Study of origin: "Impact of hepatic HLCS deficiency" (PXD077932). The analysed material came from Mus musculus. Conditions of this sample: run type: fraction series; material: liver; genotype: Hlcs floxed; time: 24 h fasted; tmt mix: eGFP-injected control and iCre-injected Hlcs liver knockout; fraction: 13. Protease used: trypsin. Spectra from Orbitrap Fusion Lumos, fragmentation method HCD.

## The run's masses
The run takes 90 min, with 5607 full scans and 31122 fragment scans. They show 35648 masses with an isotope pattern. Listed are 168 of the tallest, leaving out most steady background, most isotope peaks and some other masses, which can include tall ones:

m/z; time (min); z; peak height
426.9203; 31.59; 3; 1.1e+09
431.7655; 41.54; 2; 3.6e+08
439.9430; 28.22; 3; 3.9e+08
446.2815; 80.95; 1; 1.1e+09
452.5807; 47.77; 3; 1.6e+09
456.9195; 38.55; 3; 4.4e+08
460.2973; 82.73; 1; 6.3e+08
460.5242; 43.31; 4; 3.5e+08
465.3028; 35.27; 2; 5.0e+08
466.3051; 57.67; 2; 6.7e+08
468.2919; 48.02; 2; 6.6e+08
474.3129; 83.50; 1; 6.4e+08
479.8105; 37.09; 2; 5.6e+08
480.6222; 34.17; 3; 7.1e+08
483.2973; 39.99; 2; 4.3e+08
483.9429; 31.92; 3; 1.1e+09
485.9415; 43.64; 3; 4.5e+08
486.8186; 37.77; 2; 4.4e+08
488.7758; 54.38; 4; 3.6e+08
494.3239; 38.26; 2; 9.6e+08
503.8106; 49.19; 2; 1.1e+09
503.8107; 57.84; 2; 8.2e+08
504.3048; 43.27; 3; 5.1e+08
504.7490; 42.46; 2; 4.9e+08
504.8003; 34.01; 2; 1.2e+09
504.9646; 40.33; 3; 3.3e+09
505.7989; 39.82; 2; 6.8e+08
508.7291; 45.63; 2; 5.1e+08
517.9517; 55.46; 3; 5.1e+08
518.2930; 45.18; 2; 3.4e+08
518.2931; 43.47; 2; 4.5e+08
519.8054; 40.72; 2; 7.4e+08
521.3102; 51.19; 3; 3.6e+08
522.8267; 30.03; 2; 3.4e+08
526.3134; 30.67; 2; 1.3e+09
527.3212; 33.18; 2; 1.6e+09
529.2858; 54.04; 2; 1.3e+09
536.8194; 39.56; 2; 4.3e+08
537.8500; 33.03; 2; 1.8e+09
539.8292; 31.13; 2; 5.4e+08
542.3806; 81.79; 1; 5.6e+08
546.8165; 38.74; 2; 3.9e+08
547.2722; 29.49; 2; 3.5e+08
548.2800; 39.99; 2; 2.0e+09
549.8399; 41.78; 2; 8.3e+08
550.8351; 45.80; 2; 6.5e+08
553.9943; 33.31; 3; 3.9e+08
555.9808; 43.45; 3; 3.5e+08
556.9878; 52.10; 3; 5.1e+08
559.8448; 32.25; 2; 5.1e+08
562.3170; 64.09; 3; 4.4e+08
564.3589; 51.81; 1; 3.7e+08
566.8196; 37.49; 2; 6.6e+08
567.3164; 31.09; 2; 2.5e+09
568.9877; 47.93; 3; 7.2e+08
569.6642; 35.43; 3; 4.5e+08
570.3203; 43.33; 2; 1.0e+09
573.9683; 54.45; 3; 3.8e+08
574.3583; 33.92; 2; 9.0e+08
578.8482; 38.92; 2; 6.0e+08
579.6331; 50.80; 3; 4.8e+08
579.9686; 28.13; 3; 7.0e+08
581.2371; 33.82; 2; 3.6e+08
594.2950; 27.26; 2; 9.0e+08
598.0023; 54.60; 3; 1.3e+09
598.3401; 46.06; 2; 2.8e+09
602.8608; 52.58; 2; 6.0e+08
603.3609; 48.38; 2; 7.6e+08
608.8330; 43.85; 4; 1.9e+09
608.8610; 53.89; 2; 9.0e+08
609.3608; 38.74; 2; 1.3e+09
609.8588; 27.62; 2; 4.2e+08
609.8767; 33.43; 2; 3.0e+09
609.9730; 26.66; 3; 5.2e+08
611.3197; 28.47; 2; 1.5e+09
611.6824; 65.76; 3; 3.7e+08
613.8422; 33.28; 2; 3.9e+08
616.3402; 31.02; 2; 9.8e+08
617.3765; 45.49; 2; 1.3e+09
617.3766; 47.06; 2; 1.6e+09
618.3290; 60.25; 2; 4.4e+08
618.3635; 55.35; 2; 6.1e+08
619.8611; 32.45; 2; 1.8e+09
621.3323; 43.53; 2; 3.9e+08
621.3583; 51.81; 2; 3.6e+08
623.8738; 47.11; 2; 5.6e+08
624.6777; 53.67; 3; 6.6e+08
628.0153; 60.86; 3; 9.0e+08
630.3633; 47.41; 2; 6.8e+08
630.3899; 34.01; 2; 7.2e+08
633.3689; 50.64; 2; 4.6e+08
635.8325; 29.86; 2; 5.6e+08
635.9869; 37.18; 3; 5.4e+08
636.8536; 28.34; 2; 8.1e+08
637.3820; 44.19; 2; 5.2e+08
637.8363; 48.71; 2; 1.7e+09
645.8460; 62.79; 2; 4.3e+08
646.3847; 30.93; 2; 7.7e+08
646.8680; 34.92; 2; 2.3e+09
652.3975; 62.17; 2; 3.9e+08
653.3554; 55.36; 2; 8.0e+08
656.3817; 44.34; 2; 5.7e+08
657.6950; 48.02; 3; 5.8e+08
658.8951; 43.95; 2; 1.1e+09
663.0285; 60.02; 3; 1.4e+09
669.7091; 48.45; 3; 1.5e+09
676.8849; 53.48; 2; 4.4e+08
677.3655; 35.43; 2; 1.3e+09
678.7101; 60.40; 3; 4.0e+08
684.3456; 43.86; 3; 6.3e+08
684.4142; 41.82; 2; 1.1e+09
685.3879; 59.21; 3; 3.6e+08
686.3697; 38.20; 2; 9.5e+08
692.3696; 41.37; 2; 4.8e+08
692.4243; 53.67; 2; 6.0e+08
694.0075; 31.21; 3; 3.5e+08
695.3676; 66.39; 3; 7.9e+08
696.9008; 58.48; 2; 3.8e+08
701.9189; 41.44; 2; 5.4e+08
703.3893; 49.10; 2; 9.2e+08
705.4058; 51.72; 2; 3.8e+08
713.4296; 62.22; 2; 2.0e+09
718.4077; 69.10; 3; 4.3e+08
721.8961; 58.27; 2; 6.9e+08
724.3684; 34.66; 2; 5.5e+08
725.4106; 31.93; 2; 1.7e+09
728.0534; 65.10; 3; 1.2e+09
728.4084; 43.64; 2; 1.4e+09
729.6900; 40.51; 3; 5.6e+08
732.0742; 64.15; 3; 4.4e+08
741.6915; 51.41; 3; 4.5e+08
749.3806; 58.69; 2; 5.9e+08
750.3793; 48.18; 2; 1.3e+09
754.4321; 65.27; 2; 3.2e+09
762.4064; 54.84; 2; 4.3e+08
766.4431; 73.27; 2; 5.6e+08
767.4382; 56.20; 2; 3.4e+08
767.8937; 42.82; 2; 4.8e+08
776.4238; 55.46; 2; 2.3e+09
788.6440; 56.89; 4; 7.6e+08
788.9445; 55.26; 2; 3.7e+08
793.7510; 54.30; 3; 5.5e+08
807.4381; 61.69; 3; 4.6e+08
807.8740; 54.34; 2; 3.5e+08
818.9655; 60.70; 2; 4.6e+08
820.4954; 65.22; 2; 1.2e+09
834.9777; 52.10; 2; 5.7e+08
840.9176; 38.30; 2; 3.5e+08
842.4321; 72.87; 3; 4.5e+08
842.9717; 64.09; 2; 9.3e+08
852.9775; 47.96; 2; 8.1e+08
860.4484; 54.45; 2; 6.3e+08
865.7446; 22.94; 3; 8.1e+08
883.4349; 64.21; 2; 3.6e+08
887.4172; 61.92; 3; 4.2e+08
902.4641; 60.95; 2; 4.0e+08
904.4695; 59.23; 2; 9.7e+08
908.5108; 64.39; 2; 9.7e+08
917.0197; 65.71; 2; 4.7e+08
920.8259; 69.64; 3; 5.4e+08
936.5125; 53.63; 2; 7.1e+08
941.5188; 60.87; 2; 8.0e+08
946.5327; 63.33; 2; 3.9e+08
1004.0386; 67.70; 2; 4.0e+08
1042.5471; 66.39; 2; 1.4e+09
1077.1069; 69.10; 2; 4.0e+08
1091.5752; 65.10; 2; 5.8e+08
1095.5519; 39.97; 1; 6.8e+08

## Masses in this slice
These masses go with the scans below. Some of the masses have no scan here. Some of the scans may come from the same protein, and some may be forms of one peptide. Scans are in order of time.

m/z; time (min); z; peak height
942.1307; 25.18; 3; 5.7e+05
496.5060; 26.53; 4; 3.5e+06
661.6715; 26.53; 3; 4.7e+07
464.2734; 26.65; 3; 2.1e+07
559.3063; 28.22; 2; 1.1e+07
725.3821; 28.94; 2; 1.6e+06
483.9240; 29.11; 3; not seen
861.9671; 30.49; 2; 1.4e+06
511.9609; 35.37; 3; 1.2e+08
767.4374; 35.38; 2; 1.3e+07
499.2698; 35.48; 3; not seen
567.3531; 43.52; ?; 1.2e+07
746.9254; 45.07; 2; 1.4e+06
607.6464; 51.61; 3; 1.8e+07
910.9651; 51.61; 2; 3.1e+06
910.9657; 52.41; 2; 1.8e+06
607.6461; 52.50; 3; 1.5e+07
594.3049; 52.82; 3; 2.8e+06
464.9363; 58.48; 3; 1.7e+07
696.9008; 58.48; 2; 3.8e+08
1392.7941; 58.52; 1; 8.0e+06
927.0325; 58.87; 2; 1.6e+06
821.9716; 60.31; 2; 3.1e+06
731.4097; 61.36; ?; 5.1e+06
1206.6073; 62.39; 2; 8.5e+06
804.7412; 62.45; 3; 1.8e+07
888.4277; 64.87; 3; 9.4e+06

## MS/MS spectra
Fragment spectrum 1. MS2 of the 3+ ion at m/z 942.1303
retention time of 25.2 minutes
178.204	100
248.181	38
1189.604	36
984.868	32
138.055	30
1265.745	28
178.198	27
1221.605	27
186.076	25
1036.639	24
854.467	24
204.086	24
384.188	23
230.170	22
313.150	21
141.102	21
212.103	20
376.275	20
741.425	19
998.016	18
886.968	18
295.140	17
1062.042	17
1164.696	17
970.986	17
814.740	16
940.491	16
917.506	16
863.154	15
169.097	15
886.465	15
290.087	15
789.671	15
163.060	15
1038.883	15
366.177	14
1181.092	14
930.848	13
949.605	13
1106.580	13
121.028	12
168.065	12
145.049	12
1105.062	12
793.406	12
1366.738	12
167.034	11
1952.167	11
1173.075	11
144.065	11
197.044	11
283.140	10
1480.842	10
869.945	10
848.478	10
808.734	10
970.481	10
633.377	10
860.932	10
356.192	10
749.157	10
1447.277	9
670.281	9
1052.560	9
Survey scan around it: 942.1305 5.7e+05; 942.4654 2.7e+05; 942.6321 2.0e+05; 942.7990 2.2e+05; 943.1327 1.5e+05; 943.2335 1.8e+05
What each peak is: nothing assigned
Proposed peptides: no reliable match

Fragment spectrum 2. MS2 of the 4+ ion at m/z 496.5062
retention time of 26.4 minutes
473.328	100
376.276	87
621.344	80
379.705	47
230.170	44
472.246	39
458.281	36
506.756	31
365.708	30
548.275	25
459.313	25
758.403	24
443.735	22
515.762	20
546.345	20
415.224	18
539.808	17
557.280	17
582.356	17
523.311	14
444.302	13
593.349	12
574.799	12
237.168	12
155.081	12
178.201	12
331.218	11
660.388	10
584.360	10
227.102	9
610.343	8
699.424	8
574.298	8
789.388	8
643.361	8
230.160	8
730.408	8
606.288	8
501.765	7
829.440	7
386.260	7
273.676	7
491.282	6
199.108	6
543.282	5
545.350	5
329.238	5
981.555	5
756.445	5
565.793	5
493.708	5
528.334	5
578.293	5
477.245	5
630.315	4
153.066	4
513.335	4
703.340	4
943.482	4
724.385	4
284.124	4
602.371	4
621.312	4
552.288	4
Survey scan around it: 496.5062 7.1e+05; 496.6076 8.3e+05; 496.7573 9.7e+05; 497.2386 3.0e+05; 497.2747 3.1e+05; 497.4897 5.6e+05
What each peak is: 376.28 = y1; 523.31 = y2; 610.34 = y3; 724.39 = y4; 477.25 = y6^2; 329.24 = b1; 458.28 = b2; 621.34 = b3; 758.40 = b4; 379.71 = b4^2; 829.44 = b5; 415.22 = b5^2; 443.74 = b6^2; 943.48 = b7; 472.25 = b7^2; 515.76 = b8^2; 630.32 = b10^2; 459.31 = y2-CH4SO; 546.35 = y3-CH4SO; 660.39 = y4-CH4SO; 506.76 = b8-H2O^2; 557.28 = b9-H2O^2; 621.31 = b10-H2O^2; 593.35 = a3; 730.41 = a4; 230.17 = whole tag
Proposed peptides:
#1 (tmt)-VEYHAGGSTQNSM(ox)K(tmt), 0.99
Protein: Adenosine kinase (Adk, P55264)

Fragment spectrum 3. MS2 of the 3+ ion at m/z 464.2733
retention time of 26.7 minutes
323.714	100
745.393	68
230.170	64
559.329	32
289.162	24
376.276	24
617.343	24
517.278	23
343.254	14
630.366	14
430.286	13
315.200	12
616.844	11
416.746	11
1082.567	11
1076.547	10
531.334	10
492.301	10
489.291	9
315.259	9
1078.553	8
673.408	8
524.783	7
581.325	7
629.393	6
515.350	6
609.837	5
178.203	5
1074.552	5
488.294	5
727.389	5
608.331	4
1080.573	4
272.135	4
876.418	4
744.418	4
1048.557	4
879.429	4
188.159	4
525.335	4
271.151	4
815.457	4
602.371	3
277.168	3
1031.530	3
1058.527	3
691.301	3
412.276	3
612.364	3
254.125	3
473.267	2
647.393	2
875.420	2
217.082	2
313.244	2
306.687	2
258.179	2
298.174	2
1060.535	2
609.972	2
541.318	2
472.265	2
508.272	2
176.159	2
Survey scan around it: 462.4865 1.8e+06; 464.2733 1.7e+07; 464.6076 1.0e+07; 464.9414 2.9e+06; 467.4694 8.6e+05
What each peak is: 376.28 = y1; 323.71 = y3^2; 416.75 = y5^2; 1048.56 = y7; 524.78 = y7^2; 343.25 = b1; 430.29 = b2; 559.33 = b3; 630.37 = b4; 745.39 = b5; 508.27 = b7^2; 515.35 = y2-NH3; 258.18 = y2-NH3^2; 629.39 = y3-NH3; 315.20 = y3-NH3^2; 744.42 = y4-NH3; 815.46 = y5-NH3; 472.27 = y6-H2O^2; 1031.53 = y7-NH3; 412.28 = b2-H2O; 541.32 = b3-H2O; 727.39 = b5-H2O; 315.26 = a1; 531.33 = a3; 602.37 = a4; 217.08 = int. SE; 271.15 = int. NR; 230.17 = whole tag
Proposed peptides:
#1 (tmt)-LSEADNRK(tmt), 0.99
Protein: Translocon-associated protein subunit gamma (Ssr3, Q9DCF9)

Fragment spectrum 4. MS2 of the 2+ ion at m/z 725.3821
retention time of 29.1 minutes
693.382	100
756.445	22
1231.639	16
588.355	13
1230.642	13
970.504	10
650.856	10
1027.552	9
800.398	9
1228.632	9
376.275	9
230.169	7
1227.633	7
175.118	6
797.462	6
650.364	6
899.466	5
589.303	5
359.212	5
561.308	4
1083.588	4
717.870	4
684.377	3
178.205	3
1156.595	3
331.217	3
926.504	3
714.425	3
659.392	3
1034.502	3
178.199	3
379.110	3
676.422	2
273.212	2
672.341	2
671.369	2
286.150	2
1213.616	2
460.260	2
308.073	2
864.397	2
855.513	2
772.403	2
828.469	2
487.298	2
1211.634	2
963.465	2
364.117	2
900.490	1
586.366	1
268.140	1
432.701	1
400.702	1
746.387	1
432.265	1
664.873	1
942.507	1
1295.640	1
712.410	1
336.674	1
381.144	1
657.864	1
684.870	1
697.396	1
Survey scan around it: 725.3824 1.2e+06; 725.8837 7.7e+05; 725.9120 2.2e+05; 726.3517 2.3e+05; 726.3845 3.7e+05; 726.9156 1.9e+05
What each peak is: 175.12 = y1; 487.30 = y4; 586.37 = y5; 714.43 = y6; 359.21 = b1; 460.26 = b2; 589.30 = b3; 864.40 = b5; 963.47 = b6; 1034.50 = b7; 286.15 = y2-NH3; 697.40 = y6-NH3; 797.46 = y7-CH4SO; 926.50 = y8-CH4SO; 1027.55 = y9-CH4SO; 672.34 = b4-CH4SO; 800.40 = b5-CH4SO; 899.47 = b6-CH4SO; 970.50 = b7-CH4SO; 1083.59 = b8-CH4SO; 331.22 = a1; 432.27 = a2; 561.31 = a3; 693.38 = parent-CH4SO^2; 230.17 = whole tag
Proposed peptides:
#1 (tmt)-ETEM(ox)QVAIQR, 0.90
Protein: C-type lectin domain family 4 member F (Clec4f, A0A0R4IZZ5)

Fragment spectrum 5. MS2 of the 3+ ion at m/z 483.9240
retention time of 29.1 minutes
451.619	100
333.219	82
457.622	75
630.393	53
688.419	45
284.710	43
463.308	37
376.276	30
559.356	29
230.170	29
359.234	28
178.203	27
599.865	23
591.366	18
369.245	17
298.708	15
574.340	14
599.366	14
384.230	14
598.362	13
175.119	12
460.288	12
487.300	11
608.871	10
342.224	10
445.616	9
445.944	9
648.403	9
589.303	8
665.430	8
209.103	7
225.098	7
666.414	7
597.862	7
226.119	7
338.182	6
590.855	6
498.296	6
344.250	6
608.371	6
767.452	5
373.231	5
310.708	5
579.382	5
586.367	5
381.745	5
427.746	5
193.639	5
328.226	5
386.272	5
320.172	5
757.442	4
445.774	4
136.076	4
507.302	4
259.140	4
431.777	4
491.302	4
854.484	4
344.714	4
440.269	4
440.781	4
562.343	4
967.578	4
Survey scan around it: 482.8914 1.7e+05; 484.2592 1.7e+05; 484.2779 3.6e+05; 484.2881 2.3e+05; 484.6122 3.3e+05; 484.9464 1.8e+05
Same neutral mass as scan 4, at another charge and at about the same time. Recurring here: that scan's b3, y1, y4 and y5.
What each peak is: 175.12 = y1; 487.30 = y4; 586.37 = y5; 589.30 = b3; 230.17 = whole tag
Proposed peptides:
#1 (tmt)-ETEM(ox)QVAIQR, 0.90
Protein: C-type lectin domain family 4 member F (Clec4f, A0A0R4IZZ5)

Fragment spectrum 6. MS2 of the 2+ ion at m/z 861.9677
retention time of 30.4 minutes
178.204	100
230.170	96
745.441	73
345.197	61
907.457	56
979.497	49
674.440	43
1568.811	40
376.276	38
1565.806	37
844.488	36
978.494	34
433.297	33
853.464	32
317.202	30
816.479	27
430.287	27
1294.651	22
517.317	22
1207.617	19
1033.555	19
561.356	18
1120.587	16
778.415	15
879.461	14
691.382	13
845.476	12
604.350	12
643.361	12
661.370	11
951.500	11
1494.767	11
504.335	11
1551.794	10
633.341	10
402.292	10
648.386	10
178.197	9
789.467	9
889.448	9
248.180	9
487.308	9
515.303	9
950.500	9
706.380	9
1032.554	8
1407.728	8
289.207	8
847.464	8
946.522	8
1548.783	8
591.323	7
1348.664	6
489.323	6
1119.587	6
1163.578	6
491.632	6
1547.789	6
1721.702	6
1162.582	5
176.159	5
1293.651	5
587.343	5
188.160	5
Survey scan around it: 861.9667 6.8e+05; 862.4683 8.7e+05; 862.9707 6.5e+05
What each peak is: 376.28 = y1; 433.30 = y2; 561.36 = y3; 648.39 = y4; 745.44 = y5; 816.48 = y6; 1032.55 = y8; 1119.59 = y9; 1293.65 = y11; 317.20 = b1; 430.29 = b2; 517.32 = b3; 604.35 = b4; 691.38 = b5; 778.42 = b6; 907.46 = b7; 978.49 = b8; 1162.58 = b10; 889.45 = b7-H2O; 289.21 = a1; 402.29 = a2; 489.32 = a3; 879.46 = a7; 950.50 = a8; 230.17 = whole tag; 1163.58 = b10 13C
Proposed peptides:
#1 (tmt)-SLSSSSEAPSQGK(tmt), 0.99
Protein: Enoyl-CoA delta isomerase 2 (Eci2, Q9WUR2) (or a close relative)

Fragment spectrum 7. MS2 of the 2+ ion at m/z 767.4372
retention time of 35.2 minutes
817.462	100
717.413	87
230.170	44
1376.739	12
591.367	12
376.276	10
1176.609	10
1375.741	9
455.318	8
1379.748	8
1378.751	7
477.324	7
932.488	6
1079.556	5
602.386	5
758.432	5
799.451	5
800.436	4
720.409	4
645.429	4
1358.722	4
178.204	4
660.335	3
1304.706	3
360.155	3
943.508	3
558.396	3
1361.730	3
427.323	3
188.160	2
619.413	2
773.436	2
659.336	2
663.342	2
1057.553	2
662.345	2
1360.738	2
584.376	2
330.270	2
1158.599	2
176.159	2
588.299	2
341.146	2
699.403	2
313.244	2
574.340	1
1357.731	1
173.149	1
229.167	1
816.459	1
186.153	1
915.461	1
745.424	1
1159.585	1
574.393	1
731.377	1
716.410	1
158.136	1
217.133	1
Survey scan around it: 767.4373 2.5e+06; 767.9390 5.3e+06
What each peak is: 376.28 = y1; 477.32 = y2; 591.37 = y3; 720.41 = y4; 817.46 = y5; 932.49 = y6; 1079.56 = y7; 1176.61 = y8; 455.32 = b2; 602.39 = b3; 717.41 = b4; 943.51 = b6; 1057.55 = b7; 1158.60 = b8; 574.34 = y3-NH3; 799.45 = y5-H2O; 800.44 = y5-NH3; 915.46 = y6-NH3; 1159.59 = y8-NH3; 584.38 = b3-H2O; 699.40 = b4-H2O; 330.27 = a1; 427.32 = a2; 574.39 = a3; 758.43 = parent-H2O^2; 341.15 = int. PEN; 360.16 = int. PFD; 230.17 = whole tag
Proposed peptides:
#1 K(tmt)PFDPENTK(tmt), 0.75
#2 (tmt)-KPFDPENTK(tmt), 0.25
Too few site-determining ions to place the modification firmly.
Protein: Alpha-1-antitrypsin 1-5 (Serpina1e, Q00898)

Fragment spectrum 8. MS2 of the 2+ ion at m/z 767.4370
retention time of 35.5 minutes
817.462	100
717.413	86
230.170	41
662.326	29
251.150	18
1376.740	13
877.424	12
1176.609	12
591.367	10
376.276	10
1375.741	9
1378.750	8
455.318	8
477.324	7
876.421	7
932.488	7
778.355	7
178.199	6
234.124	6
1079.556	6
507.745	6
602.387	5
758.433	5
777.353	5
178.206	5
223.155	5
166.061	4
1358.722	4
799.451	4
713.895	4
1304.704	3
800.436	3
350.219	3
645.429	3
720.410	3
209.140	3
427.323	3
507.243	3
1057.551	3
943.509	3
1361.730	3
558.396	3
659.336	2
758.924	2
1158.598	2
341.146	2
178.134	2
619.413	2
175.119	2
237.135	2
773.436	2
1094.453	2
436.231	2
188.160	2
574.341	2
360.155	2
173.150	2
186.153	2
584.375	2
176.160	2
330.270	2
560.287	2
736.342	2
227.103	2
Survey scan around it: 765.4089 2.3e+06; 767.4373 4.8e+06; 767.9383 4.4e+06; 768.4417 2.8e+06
What each peak is: 376.28 = y1; 477.32 = y2; 591.37 = y3; 720.41 = y4; 817.46 = y5; 932.49 = y6; 1079.56 = y7; 1176.61 = y8; 455.32 = b2; 602.39 = b3; 717.41 = b4; 943.51 = b6; 1057.55 = b7; 1158.60 = b8; 574.34 = y3-NH3; 799.45 = y5-H2O; 800.44 = y5-NH3; 584.38 = b3-H2O; 330.27 = a1; 427.32 = a2; 758.43 = parent-H2O^2; 758.92 = parent-NH3^2; 227.10 = int. PE; 341.15 = int. PEN; 360.16 = int. PFD; 230.17 = whole tag
Proposed peptides:
#1 K(tmt)PFDPENTK(tmt), 0.98
Protein: Alpha-1-antitrypsin 1-5 (Serpina1e, Q00898)

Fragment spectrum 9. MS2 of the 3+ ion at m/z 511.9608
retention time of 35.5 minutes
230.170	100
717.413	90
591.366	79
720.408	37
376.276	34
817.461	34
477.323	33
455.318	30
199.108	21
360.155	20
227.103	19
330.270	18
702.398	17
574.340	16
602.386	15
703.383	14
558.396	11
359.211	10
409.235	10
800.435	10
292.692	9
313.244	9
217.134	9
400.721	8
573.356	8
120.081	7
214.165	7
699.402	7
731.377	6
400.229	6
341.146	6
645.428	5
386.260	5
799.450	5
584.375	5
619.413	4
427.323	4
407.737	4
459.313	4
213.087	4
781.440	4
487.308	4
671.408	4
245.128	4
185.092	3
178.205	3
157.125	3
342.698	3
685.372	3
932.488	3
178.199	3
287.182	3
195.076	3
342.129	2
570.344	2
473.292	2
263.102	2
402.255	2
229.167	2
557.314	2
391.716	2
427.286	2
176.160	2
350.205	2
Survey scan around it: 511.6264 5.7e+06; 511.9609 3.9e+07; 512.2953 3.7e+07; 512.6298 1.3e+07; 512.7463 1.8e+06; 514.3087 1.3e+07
Same neutral mass as scan 8, in a different charge state and at about the same time. A modification may sit on another residue here, which would move the fragments between the two sites. The peaks in common include that scan's b3, b4, y1, y2, y3, y4, y5 and y6.
What each peak is: 376.28 = y1; 477.32 = y2; 591.37 = y3; 720.41 = y4; 817.46 = y5; 409.24 = y5^2; 932.49 = y6; 455.32 = b2; 602.39 = b3; 717.41 = b4; 359.21 = b4^2; 407.74 = b5^2; 459.31 = y2-H2O; 573.36 = y3-H2O; 574.34 = y3-NH3; 287.18 = y3-H2O^2; 702.40 = y4-H2O; 703.38 = y4-NH3; 799.45 = y5-H2O; 800.44 = y5-NH3; 400.23 = y5-H2O^2; 400.72 = y5-NH3^2; 584.38 = b3-H2O; 292.69 = b3-H2O^2; 699.40 = b4-H2O; 350.21 = b4-H2O^2; 330.27 = a1; 427.32 = a2; 185.09 = int. DP-CO; 199.11 = int. PE-CO; 213.09 = int. DP; 217.13 = int. PF-CO; 227.10 = int. PE; 245.13 = int. PF; 263.10 = int. FD; 341.15 = int. PEN; 342.13 = int. DPE; 360.16 = int. PFD; 120.08 = imm(F); 230.17 = whole tag
Proposed peptides:
#1 (tmt)-KPFDPENTK(tmt), 0.60
#2 K(tmt)PFDPENTK(tmt), 0.35
Too few site-determining ions to place the modification firmly.
Protein: Alpha-1-antitrypsin 1-5 (Serpina1e, Q00898)

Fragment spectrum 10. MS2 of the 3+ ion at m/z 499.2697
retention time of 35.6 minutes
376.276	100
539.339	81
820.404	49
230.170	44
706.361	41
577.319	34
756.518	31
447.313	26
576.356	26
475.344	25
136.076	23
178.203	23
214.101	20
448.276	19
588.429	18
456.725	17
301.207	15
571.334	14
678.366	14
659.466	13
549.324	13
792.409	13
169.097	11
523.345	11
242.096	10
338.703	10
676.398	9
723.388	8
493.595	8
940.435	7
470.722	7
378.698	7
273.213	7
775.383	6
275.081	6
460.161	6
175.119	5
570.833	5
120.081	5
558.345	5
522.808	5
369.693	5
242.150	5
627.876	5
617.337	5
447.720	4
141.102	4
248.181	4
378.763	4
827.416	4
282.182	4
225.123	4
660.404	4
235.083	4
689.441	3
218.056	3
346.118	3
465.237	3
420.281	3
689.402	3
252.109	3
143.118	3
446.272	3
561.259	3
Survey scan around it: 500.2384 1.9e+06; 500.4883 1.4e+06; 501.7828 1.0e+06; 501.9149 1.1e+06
What each peak is: 376.28 = y1; 539.34 = y2; 676.40 = y3; 338.70 = y3^2; 301.21 = b1; 448.28 = b2; 577.32 = b3; 706.36 = b4; 820.40 = b5; 940.44 = b6-NH3; 470.72 = b6-NH3^2; 273.21 = a1; 420.28 = a2; 549.32 = a3; 678.37 = a4; 792.41 = a5; 493.60 = parent-NH3^3; 252.11 = int. NH; 120.08 = imm(F); 136.08 = imm(Y); 230.17 = whole tag
Proposed peptides:
#1 (tmt)-AFEENHYK(tmt), 0.99
Protein: Metalloreductase STEAP3 (Steap3, Q8CI59)

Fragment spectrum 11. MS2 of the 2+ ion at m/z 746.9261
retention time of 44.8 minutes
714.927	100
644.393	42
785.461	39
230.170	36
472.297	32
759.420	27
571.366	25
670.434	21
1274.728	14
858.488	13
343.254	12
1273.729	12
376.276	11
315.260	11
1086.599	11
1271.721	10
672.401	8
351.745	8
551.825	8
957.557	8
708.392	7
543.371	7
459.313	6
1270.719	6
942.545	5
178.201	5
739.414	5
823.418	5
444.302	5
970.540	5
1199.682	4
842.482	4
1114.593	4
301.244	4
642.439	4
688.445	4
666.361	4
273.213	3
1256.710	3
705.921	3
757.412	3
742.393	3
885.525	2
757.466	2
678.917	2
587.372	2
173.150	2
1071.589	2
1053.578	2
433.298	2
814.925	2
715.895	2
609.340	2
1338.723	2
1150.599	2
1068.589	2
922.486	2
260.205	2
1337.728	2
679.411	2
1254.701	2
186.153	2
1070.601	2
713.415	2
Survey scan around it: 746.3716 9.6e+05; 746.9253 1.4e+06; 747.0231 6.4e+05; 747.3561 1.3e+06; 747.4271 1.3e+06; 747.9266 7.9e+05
What each peak is: 376.28 = y1; 708.39 = y4; 823.42 = y5; 922.49 = y6; 1150.60 = y8; 343.25 = b1; 472.30 = b2; 571.37 = b3; 670.43 = b4; 785.46 = b5; 842.48 = b6; 970.54 = b7; 459.31 = y2-CH4SO; 587.37 = y3-CH4SO; 644.39 = y4-CH4SO; 759.42 = y5-CH4SO; 858.49 = y6-CH4SO; 957.56 = y7-CH4SO; 1086.60 = y8-CH4SO; 1053.58 = b8-CH4SO; 315.26 = a1; 444.30 = a2; 543.37 = a3; 642.44 = a4; 757.47 = a5; 942.55 = a7; 714.93 = parent-CH4SO^2; 230.17 = whole tag
Proposed peptides:
#1 (tmt)-IEVVN(deam)GQM(ox)K(tmt), 0.99
Protein: C-type lectin domain family 4 member F (Clec4f, A0A0R4IZZ5)

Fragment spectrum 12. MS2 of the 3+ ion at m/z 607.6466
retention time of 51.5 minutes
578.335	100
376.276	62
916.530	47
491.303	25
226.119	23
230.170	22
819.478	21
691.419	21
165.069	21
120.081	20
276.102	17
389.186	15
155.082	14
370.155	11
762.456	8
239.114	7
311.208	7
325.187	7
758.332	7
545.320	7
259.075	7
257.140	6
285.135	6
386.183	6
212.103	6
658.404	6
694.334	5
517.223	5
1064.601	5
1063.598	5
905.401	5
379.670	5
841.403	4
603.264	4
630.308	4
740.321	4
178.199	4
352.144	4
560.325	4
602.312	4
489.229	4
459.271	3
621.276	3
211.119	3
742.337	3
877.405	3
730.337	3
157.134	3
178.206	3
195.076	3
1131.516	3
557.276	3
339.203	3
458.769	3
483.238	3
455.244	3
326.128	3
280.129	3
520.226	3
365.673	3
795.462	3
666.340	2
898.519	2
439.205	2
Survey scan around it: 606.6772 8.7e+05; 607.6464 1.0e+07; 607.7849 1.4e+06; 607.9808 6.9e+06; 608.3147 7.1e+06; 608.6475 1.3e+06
What each peak is: 376.28 = y1; 491.30 = y2; 578.34 = y3; 691.42 = y4; 762.46 = y5; 819.48 = y6; 916.53 = y7; 458.77 = y7^2; 1063.60 = y8; 276.10 = b2; 389.19 = b3; 520.23 = b4; 621.28 = b5; 758.33 = b6; 379.67 = b6^2; 905.40 = b7; 560.33 = y3-H2O; 898.52 = y7-H2O; 212.10 = b2-CH4SO; 259.08 = b2-NH3; 325.19 = b3-CH4SO; 557.28 = b5-CH4SO; 603.26 = b5-H2O; 694.33 = b6-CH4SO; 740.32 = b6-H2O; 841.40 = b7-CH4SO; 730.34 = a6; 877.41 = a7; 155.08 = int. PG; 211.12 = int. TH-CO; 226.12 = int. PGA; 239.11 = int. TH; 257.14 = int. HF-CO; 285.14 = int. HF; 339.20 = int. PGAI; 352.14 = int. MTH-H2O; 370.16 = int. MTH; 386.18 = int. THF; 483.24 = int. IMTH; 517.22 = int. MTHF; 120.08 = imm(F); 230.17 = whole tag; 1064.60 = y8 13C
Proposed peptides:
#1 M(ox)QIMTHFPGAISDK(tmt), 0.99
Protein: D-beta-hydroxybutyrate dehydrogenase, mitochondrial (Bdh1, Q80XN0)

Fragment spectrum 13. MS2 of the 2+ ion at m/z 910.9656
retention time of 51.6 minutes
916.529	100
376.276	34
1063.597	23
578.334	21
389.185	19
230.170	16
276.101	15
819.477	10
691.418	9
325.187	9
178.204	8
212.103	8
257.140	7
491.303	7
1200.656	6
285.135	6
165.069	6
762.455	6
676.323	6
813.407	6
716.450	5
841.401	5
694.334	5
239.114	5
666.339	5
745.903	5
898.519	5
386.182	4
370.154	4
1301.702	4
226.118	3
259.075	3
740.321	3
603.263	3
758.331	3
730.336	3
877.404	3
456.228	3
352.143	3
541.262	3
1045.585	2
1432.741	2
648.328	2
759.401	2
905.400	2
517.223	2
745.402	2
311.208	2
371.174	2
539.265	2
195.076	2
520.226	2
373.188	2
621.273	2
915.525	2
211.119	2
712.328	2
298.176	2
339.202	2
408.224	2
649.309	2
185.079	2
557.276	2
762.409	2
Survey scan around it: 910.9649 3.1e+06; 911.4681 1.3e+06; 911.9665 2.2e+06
Same neutral mass as scan 12, in a different charge state and at about the same time. Shared peaks include scan 12's y1, y2, y3, y4, y5, y6, y7 and y8.
What each peak is: 376.28 = y1; 491.30 = y2; 578.33 = y3; 691.42 = y4; 762.46 = y5; 819.48 = y6; 916.53 = y7; 1063.60 = y8; 1200.66 = y9; 1301.70 = y10; 1432.74 = y11; 276.10 = b2; 389.19 = b3; 520.23 = b4; 621.27 = b5; 758.33 = b6; 905.40 = b7; 898.52 = y7-H2O; 1045.59 = y8-H2O; 212.10 = b2-CH4SO; 259.08 = b2-NH3; 325.19 = b3-CH4SO; 371.17 = b3-H2O; 456.23 = b4-CH4SO; 557.28 = b5-CH4SO; 603.26 = b5-H2O; 694.33 = b6-CH4SO; 740.32 = b6-H2O; 841.40 = b7-CH4SO; 730.34 = a6; 877.40 = a7; 211.12 = int. TH-CO; 226.12 = int. PGA; 239.11 = int. TH; 257.14 = int. HF-CO; 285.14 = int. HF; 339.20 = int. PGAI; 352.14 = int. MTH-H2O; 370.15 = int. MTH; 373.19 = int. QIM; 386.18 = int. THF; 517.22 = int. MTHF; 541.26 = int. PGAISD; 230.17 = whole tag
Proposed peptides:
#1 M(ox)QIMTHFPGAISDK(tmt), 0.99
Protein: D-beta-hydroxybutyrate dehydrogenase, mitochondrial (Bdh1, Q80XN0)

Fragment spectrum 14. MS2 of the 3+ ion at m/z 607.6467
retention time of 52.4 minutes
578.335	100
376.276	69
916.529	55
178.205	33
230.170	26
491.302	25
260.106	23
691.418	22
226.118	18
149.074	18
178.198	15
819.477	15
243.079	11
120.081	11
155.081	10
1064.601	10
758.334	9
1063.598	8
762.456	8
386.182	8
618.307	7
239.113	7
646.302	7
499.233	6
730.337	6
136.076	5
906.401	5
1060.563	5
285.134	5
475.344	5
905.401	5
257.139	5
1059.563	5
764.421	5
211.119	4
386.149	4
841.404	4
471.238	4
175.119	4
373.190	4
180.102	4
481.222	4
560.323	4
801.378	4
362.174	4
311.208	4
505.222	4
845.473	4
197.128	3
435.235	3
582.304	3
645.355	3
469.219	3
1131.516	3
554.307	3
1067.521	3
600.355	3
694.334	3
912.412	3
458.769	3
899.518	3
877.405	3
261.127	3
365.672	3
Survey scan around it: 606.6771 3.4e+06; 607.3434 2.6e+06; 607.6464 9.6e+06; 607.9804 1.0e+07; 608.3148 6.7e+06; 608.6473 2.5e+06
Same precursor as scan 12. A modification may sit on another residue here, which would move the fragments between the two sites. Shared peaks include scan 12's y2, y3, y4, y5, y6, y7, y7^2 and y8.
What each peak is: 376.28 = y1; 491.30 = y2; 578.34 = y3; 691.42 = y4; 762.46 = y5; 819.48 = y6; 916.53 = y7; 458.77 = y7^2; 1063.60 = y8; 260.11 = b2; 373.19 = b3; 758.33 = b6; 905.40 = b7; 560.32 = y3-H2O; 243.08 = b2-NH3; 694.33 = b6-CH4SO; 841.40 = b7-CH4SO; 730.34 = a6; 877.41 = a7; 155.08 = int. PG; 211.12 = int. TH-CO; 226.12 = int. PGA; 239.11 = int. TH; 257.14 = int. HF-CO; 261.13 = int. IM(ox); 285.13 = int. HF; 362.17 = int. IM(ox)T; 386.15 = int. M(ox)TH; 386.18 = int. THF; 499.23 = int. IM(ox)TH; 120.08 = imm(F); 230.17 = whole tag; 906.40 = b7 13C; 1064.60 = y8 13C
Proposed peptides:
#1 MQIM(ox)THFPGAISDK(tmt), 0.95
Protein: D-beta-hydroxybutyrate dehydrogenase, mitochondrial (Bdh1, Q80XN0)

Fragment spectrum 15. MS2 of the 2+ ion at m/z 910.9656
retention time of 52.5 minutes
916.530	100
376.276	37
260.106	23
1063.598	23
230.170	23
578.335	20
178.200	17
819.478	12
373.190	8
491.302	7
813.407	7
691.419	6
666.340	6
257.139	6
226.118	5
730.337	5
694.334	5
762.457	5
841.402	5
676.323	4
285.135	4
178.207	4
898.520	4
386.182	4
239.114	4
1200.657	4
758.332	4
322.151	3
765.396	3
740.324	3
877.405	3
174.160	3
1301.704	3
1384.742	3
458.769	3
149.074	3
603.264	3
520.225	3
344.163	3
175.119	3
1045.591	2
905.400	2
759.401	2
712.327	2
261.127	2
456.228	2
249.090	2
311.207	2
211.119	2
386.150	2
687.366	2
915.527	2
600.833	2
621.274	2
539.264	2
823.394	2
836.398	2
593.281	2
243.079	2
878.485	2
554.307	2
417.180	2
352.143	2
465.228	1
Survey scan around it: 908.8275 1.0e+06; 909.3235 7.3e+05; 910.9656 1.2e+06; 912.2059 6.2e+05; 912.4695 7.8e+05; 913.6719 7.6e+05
The same precursor as scan 13. A modification may sit on another residue here, which would move the fragments between the two sites. Shared peaks include scan 13's y3, y4, y5, y6, y7, y8, y9 and y10.
What each peak is: 376.28 = y1; 491.30 = y2; 578.34 = y3; 691.42 = y4; 762.46 = y5; 819.48 = y6; 916.53 = y7; 458.77 = y7^2; 1063.60 = y8; 1200.66 = y9; 600.83 = y9^2; 1301.70 = y10; 260.11 = b2; 373.19 = b3; 520.23 = b4; 621.27 = b5; 758.33 = b6; 905.40 = b7; 898.52 = y7-H2O; 1045.59 = y8-H2O; 1384.74 = y11-CH4SO; 243.08 = b2-NH3; 456.23 = b4-CH4SO; 603.26 = b5-H2O; 694.33 = b6-CH4SO; 740.32 = b6-H2O; 841.40 = b7-CH4SO; 593.28 = a5; 730.34 = a6; 877.41 = a7; 211.12 = int. TH-CO; 226.12 = int. PGA; 239.11 = int. TH; 249.09 = int. M(ox)T; 257.14 = int. HF-CO; 261.13 = int. IM(ox); 285.14 = int. HF; 386.15 = int. M(ox)TH; 386.18 = int. THF; 230.17 = whole tag
Proposed peptides:
#1 MQIM(ox)THFPGAISDK(tmt), 0.99
Protein: D-beta-hydroxybutyrate dehydrogenase, mitochondrial (Bdh1, Q80XN0)

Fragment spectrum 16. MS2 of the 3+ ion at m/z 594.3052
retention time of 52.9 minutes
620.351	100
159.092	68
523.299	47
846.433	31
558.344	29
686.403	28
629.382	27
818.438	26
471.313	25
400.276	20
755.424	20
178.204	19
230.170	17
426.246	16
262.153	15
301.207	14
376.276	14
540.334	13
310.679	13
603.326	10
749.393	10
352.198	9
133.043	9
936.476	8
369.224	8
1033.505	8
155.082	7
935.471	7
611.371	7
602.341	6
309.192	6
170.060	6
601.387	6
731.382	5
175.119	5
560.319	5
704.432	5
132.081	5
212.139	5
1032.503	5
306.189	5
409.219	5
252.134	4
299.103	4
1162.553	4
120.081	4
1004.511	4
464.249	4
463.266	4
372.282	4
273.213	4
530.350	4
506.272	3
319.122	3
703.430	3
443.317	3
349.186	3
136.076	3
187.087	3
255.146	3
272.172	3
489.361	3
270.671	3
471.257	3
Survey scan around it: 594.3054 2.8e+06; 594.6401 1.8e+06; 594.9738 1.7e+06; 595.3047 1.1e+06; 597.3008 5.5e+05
What each peak is: 175.12 = y1; 272.17 = y2; 369.22 = y3; 426.25 = y4; 523.30 = y5; 262.15 = y5^2; 620.35 = y6; 310.68 = y6^2; 749.39 = y7; 935.47 = y8; 301.21 = b1; 400.28 = b2; 471.31 = b3; 558.34 = b4; 629.38 = b5; 686.40 = b6; 846.43 = b7; 255.15 = y2-NH3; 352.20 = y3-NH3; 409.22 = y4-NH3; 506.27 = y5-NH3; 603.33 = y6-NH3; 731.38 = y7-H2O; 540.33 = b4-H2O; 611.37 = b5-H2O; 273.21 = a1; 372.28 = a2; 443.32 = a3; 530.35 = a4; 601.39 = a5; 818.44 = a7; 155.08 = int. PG; 252.13 = int. PPG; 349.19 = int. PPGP; 133.04 = imm(C(cam)); 159.09 = imm(W); 230.17 = whole tag
Proposed peptides:
#1 (tmt)-AVASAGC(cam)WEPPGPPR, 0.99
Protein: Ethanolamine kinase 2 (Etnk2, A7MCT6)

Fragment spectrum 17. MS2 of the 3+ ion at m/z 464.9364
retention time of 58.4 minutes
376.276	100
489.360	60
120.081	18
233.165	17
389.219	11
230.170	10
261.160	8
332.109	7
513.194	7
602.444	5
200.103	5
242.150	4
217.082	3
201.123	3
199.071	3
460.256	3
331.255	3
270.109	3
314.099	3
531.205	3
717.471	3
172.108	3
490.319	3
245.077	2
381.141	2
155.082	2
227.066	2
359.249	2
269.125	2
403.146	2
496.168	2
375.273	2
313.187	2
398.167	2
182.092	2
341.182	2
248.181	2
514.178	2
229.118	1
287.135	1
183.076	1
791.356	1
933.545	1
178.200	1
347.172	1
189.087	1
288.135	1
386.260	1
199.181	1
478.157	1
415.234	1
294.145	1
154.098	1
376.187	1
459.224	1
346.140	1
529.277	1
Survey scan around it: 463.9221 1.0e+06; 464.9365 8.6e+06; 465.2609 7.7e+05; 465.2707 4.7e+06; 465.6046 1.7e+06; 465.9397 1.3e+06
What each peak is: 376.28 = y1; 489.36 = y2; 602.44 = y3; 717.47 = y4; 933.55 = y6; 261.16 = b2; 389.22 = b3; 460.26 = b4; 791.36 = b7; 359.25 = y1-NH3; 529.28 = b5-H2O; 233.17 = a2; 172.11 = int. QA-CO; 189.09 = int. SE-CO; 199.07 = int. SE-H2O; 200.10 = int. QA; 201.12 = int. DL-CO; 217.08 = int. SE; 227.07 = int. ED-H2O; 229.12 = int. DL; 242.15 = int. LQ; 245.08 = int. ED; 269.13 = int. QAS-H2O; 287.14 = int. QAS; 313.19 = int. LQA; 314.10 = int. SED-H2O; 332.11 = int. SED; 403.15 = int. ASED; 120.08 = imm(F); 230.17 = whole tag
Proposed peptides:
#1 FLQASEDLLK(tmt), 0.99
Protein: Nucleoside diphosphate kinase (Nme1nme2, E9PZF0)

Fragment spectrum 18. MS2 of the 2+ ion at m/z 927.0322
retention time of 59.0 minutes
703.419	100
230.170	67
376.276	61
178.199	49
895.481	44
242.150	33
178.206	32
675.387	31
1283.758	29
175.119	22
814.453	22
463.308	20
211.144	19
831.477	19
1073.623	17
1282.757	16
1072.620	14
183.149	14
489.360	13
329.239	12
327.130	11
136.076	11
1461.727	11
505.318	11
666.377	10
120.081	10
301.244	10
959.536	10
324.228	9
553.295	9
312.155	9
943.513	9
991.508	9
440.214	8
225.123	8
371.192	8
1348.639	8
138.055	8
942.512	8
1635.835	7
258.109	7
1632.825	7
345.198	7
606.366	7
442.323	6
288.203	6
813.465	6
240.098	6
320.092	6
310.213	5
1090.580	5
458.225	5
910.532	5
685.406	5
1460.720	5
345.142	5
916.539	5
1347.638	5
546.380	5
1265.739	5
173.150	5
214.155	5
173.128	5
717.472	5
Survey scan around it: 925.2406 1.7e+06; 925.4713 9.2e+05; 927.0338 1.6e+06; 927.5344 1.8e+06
What each peak is: 376.28 = y1; 505.32 = y2; 606.37 = y3; 703.42 = y4; 831.48 = y5; 959.54 = y6; 1072.62 = y7; 1282.76 = y9; 242.15 = b2; 371.19 = b3; 458.23 = b4; 685.41 = y4-H2O; 813.47 = y5-H2O; 814.45 = y5-NH3; 942.51 = y6-NH3; 1265.74 = y9-NH3; 225.12 = b2-NH3; 440.21 = b4-H2O; 553.30 = b5-H2O; 214.16 = a2; 324.23 = int. LPI; 327.13 = int. QES-H2O; 345.14 = int. QES; 230.17 = whole tag; 943.51 = y6-NH3 13C; 1073.62 = y7 13C
Proposed peptides:
#1 LQESLPILQQPTEK(tmt), 0.99
Protein: Perilipin-3 (Plin3, Q9DBG5)

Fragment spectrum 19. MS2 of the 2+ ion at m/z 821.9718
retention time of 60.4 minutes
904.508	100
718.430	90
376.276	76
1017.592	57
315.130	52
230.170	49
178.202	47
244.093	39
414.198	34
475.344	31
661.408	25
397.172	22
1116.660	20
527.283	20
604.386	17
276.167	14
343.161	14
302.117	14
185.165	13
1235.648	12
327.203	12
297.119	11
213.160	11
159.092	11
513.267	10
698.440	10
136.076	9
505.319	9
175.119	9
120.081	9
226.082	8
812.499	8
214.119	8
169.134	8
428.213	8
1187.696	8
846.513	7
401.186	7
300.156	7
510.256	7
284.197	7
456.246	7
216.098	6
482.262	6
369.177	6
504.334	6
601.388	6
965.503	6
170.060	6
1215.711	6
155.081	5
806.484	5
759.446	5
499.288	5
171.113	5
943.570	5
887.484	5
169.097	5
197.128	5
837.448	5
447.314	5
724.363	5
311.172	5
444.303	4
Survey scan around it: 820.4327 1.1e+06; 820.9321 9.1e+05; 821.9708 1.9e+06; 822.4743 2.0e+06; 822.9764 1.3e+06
What each peak is: 376.28 = y1; 475.34 = y2; 604.39 = y3; 661.41 = y4; 718.43 = y5; 904.51 = y6; 1017.59 = y7; 1116.66 = y8; 1187.70 = y9; 213.16 = b2; 327.20 = b3; 456.25 = b4; 527.28 = b5; 887.48 = y6-NH3; 510.26 = b5-NH3; 965.50 = b9-NH3; 185.17 = a2; 499.29 = a5; 171.11 = int. AV; 214.12 = int. VN; 216.10 = int. NE-CO; 226.08 = int. NE-H2O; 244.09 = int. NE; 284.20 = int. AVI; 297.12 = int. NEA-H2O; 300.16 = int. EAV; 315.13 = int. NEA; 343.16 = int. VNE; 414.20 = int. VNEA; 159.09 = imm(W); 230.17 = whole tag
Proposed peptides:
#1 IVNEAVIWGGEVK(tmt), 0.99
Protein: Peroxisomal succinyl-coenzyme A thioesterase (Acot4, Q8BWN8)

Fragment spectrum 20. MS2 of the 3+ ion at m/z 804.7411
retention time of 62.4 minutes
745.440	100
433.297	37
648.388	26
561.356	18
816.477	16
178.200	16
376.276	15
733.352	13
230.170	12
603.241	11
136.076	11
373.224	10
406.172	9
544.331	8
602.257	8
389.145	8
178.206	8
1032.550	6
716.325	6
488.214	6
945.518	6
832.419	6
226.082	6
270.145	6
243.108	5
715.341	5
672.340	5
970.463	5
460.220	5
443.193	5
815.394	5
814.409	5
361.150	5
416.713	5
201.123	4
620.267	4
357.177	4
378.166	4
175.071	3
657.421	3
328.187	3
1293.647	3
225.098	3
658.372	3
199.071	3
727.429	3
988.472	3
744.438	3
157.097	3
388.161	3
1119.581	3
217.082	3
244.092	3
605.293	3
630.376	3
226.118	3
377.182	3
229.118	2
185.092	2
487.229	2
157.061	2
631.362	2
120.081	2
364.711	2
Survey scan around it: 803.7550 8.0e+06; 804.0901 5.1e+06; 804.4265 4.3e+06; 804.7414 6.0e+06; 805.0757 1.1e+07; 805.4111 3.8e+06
Against scan 6, this peptide measures about 689.28 Da heavier. The peaks in common include that scan's y1, y2, y3, y4, y5, y6 and y8.
What each peak is: 376.28 = y1; 433.30 = y2; 561.36 = y3; 648.39 = y4; 745.44 = y5; 373.22 = y5^2; 816.48 = y6; 945.52 = y7; 1032.55 = y8; 243.11 = b2; 406.17 = b3; 620.27 = b5; 733.35 = b6; 832.42 = b7; 544.33 = y3-NH3; 630.38 = y4-H2O; 631.36 = y4-NH3; 727.43 = y5-H2O; 364.71 = y5-NH3^2; 225.10 = b2-H2O; 226.08 = b2-NH3; 388.16 = b3-H2O; 389.15 = b3-NH3; 487.23 = b4-H2O; 488.21 = b4-NH3; 602.26 = b5-H2O; 603.24 = b5-NH3; 715.34 = b6-H2O; 716.33 = b6-NH3; 814.41 = b7-H2O; 815.39 = b7-NH3; 988.47 = b9-H2O; 157.06 = int. SS-H2O; 157.10 = int. PS-CO; 175.07 = int. SS; 185.09 = int. PS; 199.07 = int. SE-H2O; 201.12 = int. SL; 217.08 = int. SE; 229.12 = int. DL; 328.19 = int. VDL; 377.18 = int. NYV; 378.17 = int. YVD; 136.08 = imm(Y); 230.17 = whole tag
Proposed peptides:
#1 QNYVDLVSSLSSSSEAPSQGK(tmt), 0.99
Protein: Enoyl-CoA delta isomerase 2 (Eci2, Q9WUR2)

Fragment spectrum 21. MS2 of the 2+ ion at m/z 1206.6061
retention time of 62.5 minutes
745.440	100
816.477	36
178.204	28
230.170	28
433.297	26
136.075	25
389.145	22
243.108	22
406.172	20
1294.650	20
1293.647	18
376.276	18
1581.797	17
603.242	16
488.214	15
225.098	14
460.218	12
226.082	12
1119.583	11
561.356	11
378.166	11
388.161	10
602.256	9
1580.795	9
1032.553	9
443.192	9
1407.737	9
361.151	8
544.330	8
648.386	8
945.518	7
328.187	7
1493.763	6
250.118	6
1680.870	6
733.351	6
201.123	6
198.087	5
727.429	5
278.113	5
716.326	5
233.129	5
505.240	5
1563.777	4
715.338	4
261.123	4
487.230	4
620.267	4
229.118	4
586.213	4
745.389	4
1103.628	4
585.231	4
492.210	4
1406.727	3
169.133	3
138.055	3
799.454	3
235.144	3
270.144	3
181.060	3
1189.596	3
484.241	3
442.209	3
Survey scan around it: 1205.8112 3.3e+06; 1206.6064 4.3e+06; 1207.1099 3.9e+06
Same neutral mass as scan 20, in a different charge state and at about the same time. The peaks in common include scan 20's y1, y2, y3, y4, y5, y6, y7 and y8.
What each peak is: 376.28 = y1; 433.30 = y2; 561.36 = y3; 648.39 = y4; 745.44 = y5; 816.48 = y6; 945.52 = y7; 1032.55 = y8; 1406.73 = y12; 1493.76 = y13; 1580.80 = y14; 243.11 = b2; 406.17 = b3; 505.24 = b4; 620.27 = b5; 733.35 = b6; 544.33 = y3-NH3; 727.43 = y5-H2O; 799.45 = y6-NH3; 1563.78 = y14-NH3; 225.10 = b2-H2O; 226.08 = b2-NH3; 388.16 = b3-H2O; 389.15 = b3-NH3; 487.23 = b4-H2O; 488.21 = b4-NH3; 602.26 = b5-H2O; 603.24 = b5-NH3; 715.34 = b6-H2O; 716.33 = b6-NH3; 201.12 = int. SL; 229.12 = int. DL; 250.12 = int. NY-CO; 278.11 = int. NY; 328.19 = int. VDL; 378.17 = int. YVD; 492.21 = int. NYVD; 136.08 = imm(Y); 230.17 = whole tag; 1581.80 = y14 13C
Proposed peptides:
#1 QNYVDLVSSLSSSSEAPSQGK(tmt), 0.99
Protein: Enoyl-CoA delta isomerase 2 (Eci2, Q9WUR2)

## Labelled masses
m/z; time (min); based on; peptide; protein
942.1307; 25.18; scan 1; no label; -
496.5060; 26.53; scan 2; (tmt)-VEYHAGGSTQNSM(ox)K(tmt); Adk
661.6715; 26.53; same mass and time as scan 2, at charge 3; (tmt)-VEYHAGGSTQNSM(ox)K(tmt); Adk
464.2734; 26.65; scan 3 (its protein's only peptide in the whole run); (tmt)-LSEADNRK(tmt); Ssr3 (rests on one peptide)
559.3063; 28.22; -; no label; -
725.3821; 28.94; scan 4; (tmt)-ETEM(ox)QVAIQR; Clec4f
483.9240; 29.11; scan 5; (tmt)-ETEM(ox)QVAIQR; Clec4f
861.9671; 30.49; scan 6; (tmt)-SLSSSSEAPSQGK(tmt); Eci2 (or a close relative)
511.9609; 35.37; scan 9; (tmt)-KPFDPENTK(tmt) (site uncertain); Serpina1e
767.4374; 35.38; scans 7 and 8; K(tmt)PFDPENTK(tmt); Serpina1e
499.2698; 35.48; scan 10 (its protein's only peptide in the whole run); (tmt)-AFEENHYK(tmt); Steap3 (rests on one peptide)
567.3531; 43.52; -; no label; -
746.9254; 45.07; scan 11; (tmt)-IEVVN(deam)GQM(ox)K(tmt); Clec4f
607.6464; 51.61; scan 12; M(ox)QIMTHFPGAISDK(tmt); Bdh1
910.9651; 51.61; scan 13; M(ox)QIMTHFPGAISDK(tmt); Bdh1
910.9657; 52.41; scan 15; MQIM(ox)THFPGAISDK(tmt); Bdh1
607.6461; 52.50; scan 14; MQIM(ox)THFPGAISDK(tmt); Bdh1
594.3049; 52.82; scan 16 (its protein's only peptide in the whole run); (tmt)-AVASAGC(cam)WEPPGPPR; Etnk2 (rests on one peptide)
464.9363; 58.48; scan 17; FLQASEDLLK(tmt); Nme1nme2
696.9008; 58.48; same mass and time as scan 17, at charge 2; FLQASEDLLK(tmt); Nme1nme2
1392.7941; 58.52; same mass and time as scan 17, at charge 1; FLQASEDLLK(tmt); Nme1nme2
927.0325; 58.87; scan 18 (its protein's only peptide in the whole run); LQESLPILQQPTEK(tmt); Plin3 (rests on one peptide)
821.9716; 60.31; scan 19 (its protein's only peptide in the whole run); IVNEAVIWGGEVK(tmt); Acot4 (rests on one peptide)
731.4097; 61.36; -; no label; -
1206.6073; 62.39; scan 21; QNYVDLVSSLSSSSEAPSQGK(tmt); Eci2
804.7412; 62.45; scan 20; QNYVDLVSSLSSSSEAPSQGK(tmt); Eci2
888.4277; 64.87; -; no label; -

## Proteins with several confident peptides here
- Scans 4, 5 and 11: 2 peptides of C-type lectin domain family 4 member F (Clec4f, A0A0R4IZZ5). These scans cover residues 99-108 and 319-327 of its 548 residues.
- Scans 6, 20 and 21: 2 peptides of Enoyl-CoA delta isomerase 2 (Eci2, Q9WUR2). These scans cover residues 107-127 of its 391 residues. 1 of the peptides could also come from a close relative.